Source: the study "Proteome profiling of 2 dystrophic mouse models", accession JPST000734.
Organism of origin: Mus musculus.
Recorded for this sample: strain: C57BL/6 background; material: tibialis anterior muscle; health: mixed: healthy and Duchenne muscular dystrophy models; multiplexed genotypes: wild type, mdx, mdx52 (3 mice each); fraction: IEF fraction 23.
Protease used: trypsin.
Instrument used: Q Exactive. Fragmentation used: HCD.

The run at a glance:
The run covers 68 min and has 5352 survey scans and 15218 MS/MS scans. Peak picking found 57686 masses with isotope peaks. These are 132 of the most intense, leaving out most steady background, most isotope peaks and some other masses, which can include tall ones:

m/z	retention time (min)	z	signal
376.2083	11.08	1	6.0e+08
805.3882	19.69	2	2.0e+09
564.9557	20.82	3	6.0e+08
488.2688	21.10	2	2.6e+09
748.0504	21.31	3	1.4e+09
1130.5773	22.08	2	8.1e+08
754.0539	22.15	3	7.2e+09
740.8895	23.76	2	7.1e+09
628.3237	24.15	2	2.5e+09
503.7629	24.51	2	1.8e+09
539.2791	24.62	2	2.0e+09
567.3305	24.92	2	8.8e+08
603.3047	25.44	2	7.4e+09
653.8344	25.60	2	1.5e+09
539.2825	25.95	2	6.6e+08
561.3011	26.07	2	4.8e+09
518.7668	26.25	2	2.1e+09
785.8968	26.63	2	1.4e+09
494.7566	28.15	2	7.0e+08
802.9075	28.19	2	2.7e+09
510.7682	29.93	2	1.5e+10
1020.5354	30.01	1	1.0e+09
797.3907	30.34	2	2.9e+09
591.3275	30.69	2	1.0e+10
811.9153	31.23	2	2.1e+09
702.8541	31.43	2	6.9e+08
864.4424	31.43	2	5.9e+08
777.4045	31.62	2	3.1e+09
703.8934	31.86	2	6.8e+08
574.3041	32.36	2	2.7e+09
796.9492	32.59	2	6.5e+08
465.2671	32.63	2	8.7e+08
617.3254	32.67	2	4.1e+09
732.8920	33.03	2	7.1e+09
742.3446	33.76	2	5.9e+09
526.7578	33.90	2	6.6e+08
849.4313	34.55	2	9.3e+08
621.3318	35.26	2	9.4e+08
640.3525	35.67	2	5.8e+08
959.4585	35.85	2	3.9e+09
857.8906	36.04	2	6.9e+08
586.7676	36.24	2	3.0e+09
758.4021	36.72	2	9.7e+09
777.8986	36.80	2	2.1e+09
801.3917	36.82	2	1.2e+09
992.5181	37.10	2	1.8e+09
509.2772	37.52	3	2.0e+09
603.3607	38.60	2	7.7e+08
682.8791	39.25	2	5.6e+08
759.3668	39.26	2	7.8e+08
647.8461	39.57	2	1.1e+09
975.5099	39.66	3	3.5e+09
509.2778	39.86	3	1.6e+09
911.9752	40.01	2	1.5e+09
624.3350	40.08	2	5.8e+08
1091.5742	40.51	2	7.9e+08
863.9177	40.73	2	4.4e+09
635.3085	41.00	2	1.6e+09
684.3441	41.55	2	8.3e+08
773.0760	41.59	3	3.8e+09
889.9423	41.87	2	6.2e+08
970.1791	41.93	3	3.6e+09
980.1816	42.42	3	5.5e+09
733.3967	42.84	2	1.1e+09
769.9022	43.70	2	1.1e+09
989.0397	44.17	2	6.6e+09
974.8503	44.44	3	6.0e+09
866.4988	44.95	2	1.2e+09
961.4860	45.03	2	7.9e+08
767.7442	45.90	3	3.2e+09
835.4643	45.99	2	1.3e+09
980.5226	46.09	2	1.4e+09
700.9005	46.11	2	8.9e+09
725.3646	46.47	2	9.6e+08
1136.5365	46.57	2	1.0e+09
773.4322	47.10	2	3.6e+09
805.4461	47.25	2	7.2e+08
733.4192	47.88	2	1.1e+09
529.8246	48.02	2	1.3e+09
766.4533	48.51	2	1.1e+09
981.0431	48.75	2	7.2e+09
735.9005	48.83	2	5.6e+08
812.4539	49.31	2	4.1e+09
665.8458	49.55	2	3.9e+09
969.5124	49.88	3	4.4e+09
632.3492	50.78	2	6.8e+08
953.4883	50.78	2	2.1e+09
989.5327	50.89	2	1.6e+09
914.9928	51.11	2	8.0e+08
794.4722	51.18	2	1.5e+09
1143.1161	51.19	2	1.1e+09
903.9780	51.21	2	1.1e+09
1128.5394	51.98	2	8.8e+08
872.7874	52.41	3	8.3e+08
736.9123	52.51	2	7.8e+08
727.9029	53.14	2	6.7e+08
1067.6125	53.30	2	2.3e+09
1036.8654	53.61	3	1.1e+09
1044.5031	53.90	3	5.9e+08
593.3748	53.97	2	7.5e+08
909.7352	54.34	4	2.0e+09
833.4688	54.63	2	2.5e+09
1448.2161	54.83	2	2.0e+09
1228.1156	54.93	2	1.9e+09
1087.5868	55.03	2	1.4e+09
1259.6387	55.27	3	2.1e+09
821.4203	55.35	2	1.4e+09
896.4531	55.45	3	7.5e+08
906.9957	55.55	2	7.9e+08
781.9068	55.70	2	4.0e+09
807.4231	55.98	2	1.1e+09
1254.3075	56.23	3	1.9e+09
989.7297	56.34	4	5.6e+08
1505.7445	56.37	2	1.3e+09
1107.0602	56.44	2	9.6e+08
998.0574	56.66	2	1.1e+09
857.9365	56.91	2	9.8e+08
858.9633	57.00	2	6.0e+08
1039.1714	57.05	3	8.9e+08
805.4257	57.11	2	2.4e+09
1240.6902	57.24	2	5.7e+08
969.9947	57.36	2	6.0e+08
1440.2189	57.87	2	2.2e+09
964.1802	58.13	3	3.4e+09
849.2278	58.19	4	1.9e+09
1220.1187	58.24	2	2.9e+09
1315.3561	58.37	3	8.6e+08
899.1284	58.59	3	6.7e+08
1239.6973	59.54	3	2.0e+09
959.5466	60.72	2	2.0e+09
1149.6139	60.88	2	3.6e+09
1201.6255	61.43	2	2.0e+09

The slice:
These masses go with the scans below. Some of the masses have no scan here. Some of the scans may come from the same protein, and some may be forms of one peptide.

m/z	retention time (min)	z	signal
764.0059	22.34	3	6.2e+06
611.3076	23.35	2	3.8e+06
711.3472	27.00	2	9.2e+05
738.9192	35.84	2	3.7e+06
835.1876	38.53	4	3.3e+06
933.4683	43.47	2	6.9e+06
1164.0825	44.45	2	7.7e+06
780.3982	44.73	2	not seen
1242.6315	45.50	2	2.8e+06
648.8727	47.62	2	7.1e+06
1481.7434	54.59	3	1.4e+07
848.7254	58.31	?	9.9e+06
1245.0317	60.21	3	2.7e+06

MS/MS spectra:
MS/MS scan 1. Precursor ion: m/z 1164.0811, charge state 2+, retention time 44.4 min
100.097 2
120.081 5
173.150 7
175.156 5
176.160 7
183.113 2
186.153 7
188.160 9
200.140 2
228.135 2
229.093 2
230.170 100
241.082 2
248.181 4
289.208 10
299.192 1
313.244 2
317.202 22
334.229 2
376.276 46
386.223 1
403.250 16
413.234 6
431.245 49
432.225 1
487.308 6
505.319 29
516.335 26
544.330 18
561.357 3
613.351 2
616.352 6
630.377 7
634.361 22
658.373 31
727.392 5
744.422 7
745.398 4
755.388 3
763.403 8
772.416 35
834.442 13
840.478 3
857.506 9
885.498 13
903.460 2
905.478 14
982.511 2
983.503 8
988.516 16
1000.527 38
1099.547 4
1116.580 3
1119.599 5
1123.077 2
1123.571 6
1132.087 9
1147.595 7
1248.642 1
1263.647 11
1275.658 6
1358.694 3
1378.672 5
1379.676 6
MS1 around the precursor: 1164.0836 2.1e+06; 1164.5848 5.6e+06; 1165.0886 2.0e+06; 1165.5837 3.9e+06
Peptide call: [TMT6plex]-SNLNNIDFQM[Oxidation]AAEEEK[TMT6plex], very high
Protein: Adenylosuccinate lyase (Adsl, P54822)
Peak labels: 376.276 = y1 | 505.319 = y2 | 634.361 = y3 | 763.403 = y4 | 834.442 = y5 | 905.478 = y6 | 317.202 = b1 | 431.245 = b2 | 544.330 = b3 | 658.373 = b4 | 772.416 = b5 | 885.498 = b6 | 1000.527 = b7 | 1147.595 = b8 | 1275.658 = b9 | 487.308 = y2-H2O | 616.352 = y3-H2O | 745.398 = y4-H2O | 988.516 = y7-CH4SO | 1116.580 = y8-CH4SO | 1263.647 = y9-CH4SO | 1378.672 = y10-CH4SO | 413.234 = b2-H2O | 755.388 = b5-NH3 | 982.511 = b7-H2O | 983.503 = b7-NH3 | 1358.694 = b10-CH4SO | 289.208 = a1 | 403.250 = a2 | 516.335 = a3 | 630.377 = a4 | 744.422 = a5 | 857.506 = a6 | 1119.599 = a8 | 1132.087 = parent-CH4SO++ | 200.140 = int. NL-CO | 228.135 = int. NL | 229.093 = int. NN | 120.081 = Imm-F | 230.170 = intact tag | 1379.676 = y10-CH4SO iso1

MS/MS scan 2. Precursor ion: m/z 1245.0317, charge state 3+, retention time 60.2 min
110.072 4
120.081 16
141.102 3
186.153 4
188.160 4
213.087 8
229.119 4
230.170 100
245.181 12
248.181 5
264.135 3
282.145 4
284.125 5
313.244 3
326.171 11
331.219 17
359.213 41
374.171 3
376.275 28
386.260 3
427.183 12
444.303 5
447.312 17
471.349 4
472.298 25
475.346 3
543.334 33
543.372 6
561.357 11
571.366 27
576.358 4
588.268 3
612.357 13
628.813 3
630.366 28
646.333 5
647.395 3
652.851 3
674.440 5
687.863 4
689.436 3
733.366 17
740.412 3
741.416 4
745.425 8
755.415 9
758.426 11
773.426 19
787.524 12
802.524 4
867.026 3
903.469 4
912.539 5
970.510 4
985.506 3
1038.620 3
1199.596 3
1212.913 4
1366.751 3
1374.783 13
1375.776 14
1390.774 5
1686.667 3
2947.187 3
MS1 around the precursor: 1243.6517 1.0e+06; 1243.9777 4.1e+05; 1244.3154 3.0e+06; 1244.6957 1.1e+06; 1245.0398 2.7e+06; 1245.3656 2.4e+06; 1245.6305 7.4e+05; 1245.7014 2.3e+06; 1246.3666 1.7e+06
Peptide call: [TMT6plex]-ELASQPDVDGFLVGGASLK[TMT6plex]P[Oxidation]EFVDIINAK[TMT6plex], low
Protein: Triosephosphate isomerase (Tpi1, P17751), if the peptide is right
Peak labels: 376.275 = y1 | 447.312 = y2 | 561.357 = y3 | 674.440 = y4 | 787.524 = y5 | 1390.774 = y10 | 359.213 = b1 | 472.298 = b2 | 543.334 = b3 | 630.366 = b4 | 758.426 = b5 | 970.510 = b7 | 612.357 = b4-H2O | 740.412 = b5-H2O | 331.219 = a1 | 444.303 = a2 | 213.087 = int. PD | 229.119 = int. DI | 427.183 = int. PDVD | 471.349 = int. LK[TMT6plex] | 120.081 = Imm-F | 230.170 = intact tag

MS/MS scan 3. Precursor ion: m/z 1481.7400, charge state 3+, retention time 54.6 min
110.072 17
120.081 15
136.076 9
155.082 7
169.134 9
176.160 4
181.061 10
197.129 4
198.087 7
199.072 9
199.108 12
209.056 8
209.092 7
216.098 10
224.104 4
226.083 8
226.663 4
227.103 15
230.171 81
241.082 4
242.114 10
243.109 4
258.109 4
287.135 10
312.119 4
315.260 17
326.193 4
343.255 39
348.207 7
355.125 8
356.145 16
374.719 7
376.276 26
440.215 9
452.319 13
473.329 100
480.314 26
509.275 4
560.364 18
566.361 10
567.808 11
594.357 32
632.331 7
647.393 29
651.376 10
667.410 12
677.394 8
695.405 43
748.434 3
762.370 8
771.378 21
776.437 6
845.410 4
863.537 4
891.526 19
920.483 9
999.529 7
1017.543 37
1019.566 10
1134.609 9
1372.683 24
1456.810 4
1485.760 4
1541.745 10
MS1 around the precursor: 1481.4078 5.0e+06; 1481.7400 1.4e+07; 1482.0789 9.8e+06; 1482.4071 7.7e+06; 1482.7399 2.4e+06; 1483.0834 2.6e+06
Peptide call: [TMT6plex]-LHNTPVQDEYDFVGSLNQEAASQAILPEEPGSESSPK[TMT6plex] via the M+1 peak, moderate / [TMT6plex]-LHNTPVQDEYDFVGSLN[Deamidated]QEAASQAILPEEPGSESSPK[TMT6plex], very low
Either deamidation, or the instrument picked a heavier isotope.
Protein: Cardiomyopathy-associated protein 5 (Cmya5, Q70KF4)
Peak labels (best match): 376.276 = y1 | 473.329 = y2 | 560.364 = y3 | 647.393 = y4 | 776.437 = y5 | 920.483 = y7 | 1017.543 = y8 | 509.275 = y8++ | 1372.683 = y11 | 1485.760 = y12 | 343.255 = b1 | 480.314 = b2 | 594.357 = b3 | 695.405 = b4 | 348.207 = b4++ | 891.526 = b6 | 1134.609 = b8 | 567.808 = b8++ | 632.331 = b9++ | 1541.745 = b11 | 771.378 = b11++ | 999.529 = y8-H2O | 677.394 = b4-H2O | 762.370 = b11-H2O++ | 315.260 = a1 | 452.319 = a2 | 566.361 = a3 | 667.410 = a4 | 863.537 = a6 | 155.082 = int. PG | 169.134 = int. PV-CO | 197.129 = int. PV | 198.087 = int. NT-H2O | 199.108 = int. TP | 209.092 = int. PE-H2O | 216.098 = int. NT | 224.104 = int. PGS-H2O | 227.103 = int. PE | 242.114 = int. PGS | 243.109 = int. NQ | 258.109 = int. QE | 287.135 = int. ASQ | 356.145 = int. PEE | 440.215 = int. PVQD | 110.072 = Imm-H | 120.081 = Imm-F | 136.076 = Imm-Y | 230.171 = intact tag

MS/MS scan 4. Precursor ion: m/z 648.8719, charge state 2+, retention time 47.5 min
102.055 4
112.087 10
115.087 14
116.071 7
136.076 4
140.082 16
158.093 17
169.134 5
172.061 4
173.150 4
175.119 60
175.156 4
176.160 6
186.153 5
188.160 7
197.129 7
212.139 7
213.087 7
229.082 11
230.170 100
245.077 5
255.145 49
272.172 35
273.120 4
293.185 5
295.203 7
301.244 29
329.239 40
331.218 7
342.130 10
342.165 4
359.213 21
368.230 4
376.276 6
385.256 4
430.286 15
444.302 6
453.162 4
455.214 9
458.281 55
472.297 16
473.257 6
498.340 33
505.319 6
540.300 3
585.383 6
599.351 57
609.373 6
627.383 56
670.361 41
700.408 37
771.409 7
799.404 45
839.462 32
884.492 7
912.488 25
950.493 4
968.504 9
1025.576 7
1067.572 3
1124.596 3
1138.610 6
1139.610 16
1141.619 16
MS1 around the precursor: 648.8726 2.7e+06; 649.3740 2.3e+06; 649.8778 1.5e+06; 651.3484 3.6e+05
Peptide call: [TMT6plex]-VEPDELLPR, very high
Protein: a variant or close relative of Cardiomyopathy-associated protein 5 (Cmya5, Q70KF4)
Peak labels: 175.119 = y1 | 272.172 = y2 | 385.256 = y3 | 498.340 = y4 | 627.383 = y5 | 839.462 = y7 | 968.504 = y8 | 329.239 = b1 | 458.281 = b2 | 670.361 = b4 | 799.404 = b5 | 912.488 = b6 | 1025.576 = b7 | 158.093 = y1-NH3 | 255.145 = y2-NH3 | 368.230 = y3-NH3 | 609.373 = y5-H2O | 950.493 = y8-H2O | 301.244 = a1 | 430.286 = a2 | 771.409 = a5 | 884.492 = a6 | 213.087 = int. PD | 245.077 = int. DE | 342.130 = int. EPD | 455.214 = int. PDEL | 102.055 = Imm-E | 112.087 = Imm-R-NH3 | 230.170 = intact tag

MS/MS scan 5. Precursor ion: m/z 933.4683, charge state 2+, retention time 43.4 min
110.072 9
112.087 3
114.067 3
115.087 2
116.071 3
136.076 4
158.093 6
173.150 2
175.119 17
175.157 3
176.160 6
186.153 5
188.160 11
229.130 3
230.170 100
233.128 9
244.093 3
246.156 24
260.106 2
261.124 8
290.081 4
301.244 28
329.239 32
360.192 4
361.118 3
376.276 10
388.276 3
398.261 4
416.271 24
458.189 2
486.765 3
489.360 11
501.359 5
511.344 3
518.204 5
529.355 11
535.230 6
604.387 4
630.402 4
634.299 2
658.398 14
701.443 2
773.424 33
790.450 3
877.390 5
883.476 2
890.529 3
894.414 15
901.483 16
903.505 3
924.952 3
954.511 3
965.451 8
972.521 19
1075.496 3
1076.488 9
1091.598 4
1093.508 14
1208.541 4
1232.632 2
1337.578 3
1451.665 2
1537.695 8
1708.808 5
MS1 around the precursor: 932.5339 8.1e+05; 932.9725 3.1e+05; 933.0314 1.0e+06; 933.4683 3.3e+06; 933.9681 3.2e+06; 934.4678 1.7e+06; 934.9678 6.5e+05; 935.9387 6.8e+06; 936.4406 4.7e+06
Peptide call: [TMT6plex]-VSLEDQAPYVC[Carbamidomethyl]EAR, very high
Protein: Hemicentin-2 (Hmcn2, A2AJ76)
Peak labels: 175.119 = y1 | 246.156 = y2 | 535.230 = y4 | 634.299 = y5 | 894.414 = y7 | 965.451 = y8 | 1093.508 = y9 | 1208.541 = y10 | 1337.578 = y11 | 1537.695 = y13 | 329.239 = b1 | 416.271 = b2 | 529.355 = b3 | 658.398 = b4 | 773.424 = b5 | 901.483 = b6 | 972.521 = b7 | 1232.632 = b9 | 158.093 = y1-NH3 | 229.130 = y2-NH3 | 518.204 = y4-NH3 | 877.390 = y7-NH3 | 1075.496 = y9-H2O | 1076.488 = y9-NH3 | 398.261 = b2-H2O | 511.344 = b3-H2O | 883.476 = b6-H2O | 954.511 = b7-H2O | 301.244 = a1 | 388.276 = a2 | 501.359 = a3 | 630.402 = a4 | 924.952 = parent-NH3++ | 233.128 = int. PY-CO | 244.093 = int. DQ | 260.106 = int. VC[Carbamidomethyl] | 261.124 = int. PY | 290.081 = int. C[Carbamidomethyl]E | 360.192 = int. PYV | 361.118 = int. C[Carbamidomethyl]EA | 112.087 = Imm-R-NH3 | 136.076 = Imm-Y | 230.170 = intact tag

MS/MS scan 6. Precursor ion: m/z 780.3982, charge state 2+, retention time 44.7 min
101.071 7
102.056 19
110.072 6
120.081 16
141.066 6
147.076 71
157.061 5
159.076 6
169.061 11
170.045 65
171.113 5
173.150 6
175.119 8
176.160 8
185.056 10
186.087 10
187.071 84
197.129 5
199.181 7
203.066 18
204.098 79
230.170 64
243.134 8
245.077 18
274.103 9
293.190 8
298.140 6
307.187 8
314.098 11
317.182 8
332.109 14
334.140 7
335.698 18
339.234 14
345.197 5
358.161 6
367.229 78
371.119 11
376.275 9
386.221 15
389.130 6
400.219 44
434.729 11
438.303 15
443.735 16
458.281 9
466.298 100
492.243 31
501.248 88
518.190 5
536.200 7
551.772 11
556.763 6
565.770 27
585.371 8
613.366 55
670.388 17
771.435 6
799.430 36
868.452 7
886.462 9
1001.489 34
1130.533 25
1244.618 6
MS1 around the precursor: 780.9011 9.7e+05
Peptide call: [TMT6plex]-HVFGESDELIGQ, very high
Protein: Triosephosphate isomerase (Tpi1, P17751)
Peak labels: 147.076 = y1 | 204.098 = y2 | 317.182 = y3 | 367.229 = b1 | 466.298 = b2 | 613.366 = b3 | 670.388 = b4 | 799.430 = b5 | 886.462 = b6 | 443.735 = b6++ | 1001.489 = b7 | 501.248 = b7++ | 1130.533 = b8 | 565.770 = b8++ | 186.087 = y2-H2O | 187.071 = y2-NH3 | 868.452 = b6-H2O | 434.729 = b6-H2O++ | 492.243 = b7-H2O++ | 556.763 = b8-H2O++ | 339.234 = a1 | 438.303 = a2 | 585.371 = a3 | 771.435 = a5 | 171.113 = int. IG | 185.056 = int. SD-H2O | 203.066 = int. SD | 243.134 = int. EL | 245.077 = int. DE | 274.103 = int. GES | 314.098 = int. ESD-H2O | 332.109 = int. ESD | 334.140 = int. FGE | 358.161 = int. DEL | 389.130 = int. GESD | 101.071 = Imm-Q | 102.056 = Imm-E | 110.072 = Imm-H | 120.081 = Imm-F | 230.170 = intact tag

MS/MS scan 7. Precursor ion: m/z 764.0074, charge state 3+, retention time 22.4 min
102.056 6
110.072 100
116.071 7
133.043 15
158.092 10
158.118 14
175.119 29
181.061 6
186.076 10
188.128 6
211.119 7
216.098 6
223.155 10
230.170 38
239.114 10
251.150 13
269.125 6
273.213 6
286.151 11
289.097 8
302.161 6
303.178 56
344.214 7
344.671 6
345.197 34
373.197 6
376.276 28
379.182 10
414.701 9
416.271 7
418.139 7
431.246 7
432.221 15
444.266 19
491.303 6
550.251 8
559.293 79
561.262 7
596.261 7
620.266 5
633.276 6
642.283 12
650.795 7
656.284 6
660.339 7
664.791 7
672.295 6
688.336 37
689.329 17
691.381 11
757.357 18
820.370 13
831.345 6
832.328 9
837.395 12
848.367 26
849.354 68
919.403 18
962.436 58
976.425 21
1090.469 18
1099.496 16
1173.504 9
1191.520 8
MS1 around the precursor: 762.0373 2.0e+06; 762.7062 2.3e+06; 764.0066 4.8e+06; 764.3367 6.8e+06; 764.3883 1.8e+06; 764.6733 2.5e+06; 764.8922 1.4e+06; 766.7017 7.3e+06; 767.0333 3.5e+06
Peptide call: [TMT6plex]-DVDEC[Carbamidomethyl]AGNTHLC[Carbamidomethyl]QEEQR, very high
Protein: Hemicentin-2 (Hmcn2, A2AJ76)
Peak labels: 175.119 = y1 | 303.178 = y2 | 432.221 = y3 | 561.262 = y4 | 689.329 = y5 | 849.354 = y6 | 962.436 = y7 | 1099.496 = y8 | 550.251 = y8++ | 345.197 = b1 | 444.266 = b2 | 559.293 = b3 | 688.336 = b4 | 848.367 = b5 | 919.403 = b6 | 976.425 = b7 | 1090.469 = b8 | 1191.520 = b9 | 664.791 = b10++ | 158.092 = y1-NH3 | 286.151 = y2-NH3 | 672.295 = y5-NH3 | 831.345 = y6-H2O | 832.328 = y6-NH3 | 1173.504 = b9-H2O | 656.284 = b10-NH3++ | 416.271 = a2 | 660.339 = a4 | 820.370 = a5 | 211.119 = int. TH-CO | 216.098 = int. NT | 223.155 = int. HL-CO | 239.114 = int. TH | 251.150 = int. HL | 289.097 = int. C[Carbamidomethyl]Q | 418.139 = int. C[Carbamidomethyl]QE | 102.056 = Imm-E | 110.072 = Imm-H | 133.043 = Imm-C(cam) | 230.170 = intact tag

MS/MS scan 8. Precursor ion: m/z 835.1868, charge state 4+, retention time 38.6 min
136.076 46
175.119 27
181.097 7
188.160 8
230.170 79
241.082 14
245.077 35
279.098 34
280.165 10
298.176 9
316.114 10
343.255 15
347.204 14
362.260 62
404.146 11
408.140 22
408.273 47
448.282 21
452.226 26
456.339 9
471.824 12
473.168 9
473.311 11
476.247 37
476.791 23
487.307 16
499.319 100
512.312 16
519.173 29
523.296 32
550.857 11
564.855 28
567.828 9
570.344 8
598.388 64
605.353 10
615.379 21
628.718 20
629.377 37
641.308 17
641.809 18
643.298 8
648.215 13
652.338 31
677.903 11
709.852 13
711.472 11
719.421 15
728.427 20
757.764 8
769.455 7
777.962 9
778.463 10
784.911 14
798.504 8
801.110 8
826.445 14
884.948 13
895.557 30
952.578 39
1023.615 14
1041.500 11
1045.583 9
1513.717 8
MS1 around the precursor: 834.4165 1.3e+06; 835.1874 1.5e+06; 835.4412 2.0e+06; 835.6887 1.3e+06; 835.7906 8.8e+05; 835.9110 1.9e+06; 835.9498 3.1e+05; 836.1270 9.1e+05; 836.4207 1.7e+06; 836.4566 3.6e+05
Peptide call: [TMT6plex]-LLK[TMT6plex]EGEEPTVYSDDEEPK[TMT6plex]DETAR, very high
Protein: Membrane-associated progesterone receptor component 1 (Pgrmc1, O55022)
Peak labels: 175.119 = y1 | 347.204 = y3 | 476.247 = y4 | 1045.583 = y7 | 523.296 = y7++ | 652.338 = y9++ | 709.852 = y10++ | 343.255 = b1 | 456.339 = b2 | 471.824 = b4++ | 564.855 = b6++ | 629.377 = b7++ | 677.903 = b8++ | 728.427 = b9++ | 777.962 = b10++ | 719.421 = b9-H2O++ | 769.455 = b10-NH3++ | 280.165 = int. PTV-H2O | 298.176 = int. PTV | 316.114 = int. EGE | 570.344 = int. PK[TMT6plex]D | 136.076 = Imm-Y | 230.170 = intact tag | 778.463 = b10++ iso1

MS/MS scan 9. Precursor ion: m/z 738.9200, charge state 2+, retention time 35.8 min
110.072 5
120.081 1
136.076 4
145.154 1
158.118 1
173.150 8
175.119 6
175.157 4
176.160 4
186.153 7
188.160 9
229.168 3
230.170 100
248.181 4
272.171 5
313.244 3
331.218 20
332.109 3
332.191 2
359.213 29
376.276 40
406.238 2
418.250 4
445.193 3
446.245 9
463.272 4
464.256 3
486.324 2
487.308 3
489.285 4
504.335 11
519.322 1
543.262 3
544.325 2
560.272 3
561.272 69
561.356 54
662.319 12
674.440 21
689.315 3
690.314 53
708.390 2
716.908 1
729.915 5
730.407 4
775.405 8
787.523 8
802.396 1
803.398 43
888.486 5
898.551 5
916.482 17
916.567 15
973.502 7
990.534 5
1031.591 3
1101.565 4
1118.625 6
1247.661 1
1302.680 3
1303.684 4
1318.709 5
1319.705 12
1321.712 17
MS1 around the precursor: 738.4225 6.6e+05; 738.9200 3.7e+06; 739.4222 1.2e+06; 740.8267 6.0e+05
Peptide call: [TMT6plex]-ESDELIGQK[TMT6plex], very high
Protein: Triosephosphate isomerase (Tpi1, P17751)
Peak labels: 376.276 = y1 | 504.335 = y2 | 561.356 = y3 | 674.440 = y4 | 787.523 = y5 | 916.567 = y6 | 1031.591 = y7 | 1118.625 = y8 | 359.213 = b1 | 446.245 = b2 | 561.272 = b3 | 690.314 = b4 | 803.398 = b5 | 916.482 = b6 | 973.502 = b7 | 1101.565 = b8 | 486.324 = y2-H2O | 487.308 = y2-NH3 | 544.325 = y3-NH3 | 898.551 = y6-H2O | 543.262 = b3-H2O | 331.218 = a1 | 418.250 = a2 | 662.319 = a4 | 775.405 = a5 | 888.486 = a6 | 729.915 = parent-H2O++ | 730.407 = parent-NH3++ | 332.109 = int. SDE | 445.193 = int. SDEL | 230.170 = intact tag

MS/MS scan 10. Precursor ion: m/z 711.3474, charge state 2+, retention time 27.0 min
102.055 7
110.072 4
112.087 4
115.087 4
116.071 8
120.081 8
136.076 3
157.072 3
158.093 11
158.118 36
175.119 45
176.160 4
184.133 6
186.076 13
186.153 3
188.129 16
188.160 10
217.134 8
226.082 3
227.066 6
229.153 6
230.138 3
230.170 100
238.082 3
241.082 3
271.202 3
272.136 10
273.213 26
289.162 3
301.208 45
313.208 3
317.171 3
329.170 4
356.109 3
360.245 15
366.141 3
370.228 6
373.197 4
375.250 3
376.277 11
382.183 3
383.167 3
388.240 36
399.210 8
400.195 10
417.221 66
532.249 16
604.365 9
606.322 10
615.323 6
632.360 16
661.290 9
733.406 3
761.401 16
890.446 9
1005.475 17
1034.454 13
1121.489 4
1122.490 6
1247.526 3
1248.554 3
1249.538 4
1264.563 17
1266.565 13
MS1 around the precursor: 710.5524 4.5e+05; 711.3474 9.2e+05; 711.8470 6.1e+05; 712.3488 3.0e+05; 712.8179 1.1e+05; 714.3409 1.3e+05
Peptide call: [TMT6plex]-ASPFEEDQNR, very high
Protein: Pumilio homolog 2 (Pum2, Q80U58)
Peak labels: 175.119 = y1 | 289.162 = y2 | 417.221 = y3 | 532.249 = y4 | 661.290 = y5 | 1034.454 = y8 | 1121.489 = y9 | 301.208 = b1 | 388.240 = b2 | 632.360 = b4 | 761.401 = b5 | 890.446 = b6 | 1005.475 = b7 | 158.093 = y1-NH3 | 272.136 = y2-NH3 | 399.210 = y3-H2O | 400.195 = y3-NH3 | 370.228 = b2-H2O | 273.213 = a1 | 360.245 = a2 | 604.365 = a4 | 733.406 = a5 | 102.055 = Imm-E | 112.087 = Imm-R-NH3 | 120.081 = Imm-F | 230.170 = intact tag

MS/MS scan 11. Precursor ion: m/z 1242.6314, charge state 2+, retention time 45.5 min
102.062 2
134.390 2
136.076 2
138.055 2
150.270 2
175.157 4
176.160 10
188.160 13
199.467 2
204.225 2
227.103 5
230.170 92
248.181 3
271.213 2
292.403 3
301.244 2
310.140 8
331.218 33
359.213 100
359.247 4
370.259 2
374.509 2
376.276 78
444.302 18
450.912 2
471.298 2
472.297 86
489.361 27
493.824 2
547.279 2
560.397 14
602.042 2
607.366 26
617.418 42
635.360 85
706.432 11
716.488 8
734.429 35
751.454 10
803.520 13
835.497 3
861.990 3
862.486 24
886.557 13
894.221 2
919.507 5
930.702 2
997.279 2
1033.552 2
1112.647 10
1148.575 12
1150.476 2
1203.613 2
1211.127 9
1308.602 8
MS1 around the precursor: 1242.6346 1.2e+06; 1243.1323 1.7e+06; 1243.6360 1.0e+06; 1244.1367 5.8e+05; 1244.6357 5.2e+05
Peptide call: [TMT6plex]-ELYVQGGGDC[Carbamidomethyl]PEM[Oxidation]SVGAIK[TMT6plex], very high
Protein: Hemicentin-2 (Hmcn2, A2AJ76)
Peak labels: 376.276 = y1 | 489.361 = y2 | 560.397 = y3 | 617.418 = y4 | 716.488 = y5 | 803.520 = y6 | 359.213 = b1 | 472.297 = b2 | 635.360 = b3 | 734.429 = b4 | 862.486 = b5 | 919.507 = b6 | 1033.552 = b8 | 1148.575 = b9 | 1308.602 = b10 | 359.247 = y1-NH3 | 886.557 = y7-CH4SO | 1112.647 = y9-CH4SO | 331.218 = a1 | 444.302 = a2 | 607.366 = a3 | 706.432 = a4 | 227.103 = int. PE | 136.076 = Imm-Y | 230.170 = intact tag

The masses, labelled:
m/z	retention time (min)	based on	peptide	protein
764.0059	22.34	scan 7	[TMT6plex]-DVDEC[Carbamidomethyl]AGNTHLC[Carbamidomethyl]QEEQR	Hmcn2
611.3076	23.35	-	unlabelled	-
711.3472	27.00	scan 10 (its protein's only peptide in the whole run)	[TMT6plex]-ASPFEEDQNR	Pum2 (rests on one peptide)
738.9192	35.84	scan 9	[TMT6plex]-ESDELIGQK[TMT6plex]	Tpi1
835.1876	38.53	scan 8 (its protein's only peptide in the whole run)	[TMT6plex]-LLK[TMT6plex]EGEEPTVYSDDEEPK[TMT6plex]DETAR	Pgrmc1 (rests on one peptide)
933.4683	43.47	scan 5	[TMT6plex]-VSLEDQAPYVC[Carbamidomethyl]EAR	Hmcn2
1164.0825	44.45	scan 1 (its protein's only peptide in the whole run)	[TMT6plex]-SNLNNIDFQM[Oxidation]AAEEEK[TMT6plex]	Adsl (rests on one peptide)
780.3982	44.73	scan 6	[TMT6plex]-HVFGESDELIGQ	Tpi1
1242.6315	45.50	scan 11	[TMT6plex]-ELYVQGGGDC[Carbamidomethyl]PEM[Oxidation]SVGAIK[TMT6plex]	Hmcn2
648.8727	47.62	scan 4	[TMT6plex]-VEPDELLPR	a variant or close relative of Cmya5
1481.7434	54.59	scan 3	[TMT6plex]-LHNTPVQDEYDFVGSLNQEAASQAILPEEPGSESSPK[TMT6plex] via the M+1 peak (uncertain)	Cmya5
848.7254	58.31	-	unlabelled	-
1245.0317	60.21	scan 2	[TMT6plex]-ELASQPDVDGFLVGGASLK[TMT6plex]P[Oxidation]EFVDIINAK[TMT6plex] (uncertain)	Tpi1, if the peptide is right

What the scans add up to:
- Scans 3 and 4: 2 peptides of Cardiomyopathy-associated protein 5 (Cmya5, Q70KF4) or of its close relatives.
- Scans 5, 7 and 11: 3 peptides of Hemicentin-2 (Hmcn2, A2AJ76). These scans cover residues 107-125, 849-862 and 4709-4725 of its 5100 residues.
- Scans 6 and 9: 2 peptides of Triosephosphate isomerase (Tpi1, P17751). These scans cover residues 101-113 of its 249 residues. Scan 2 may belong here too.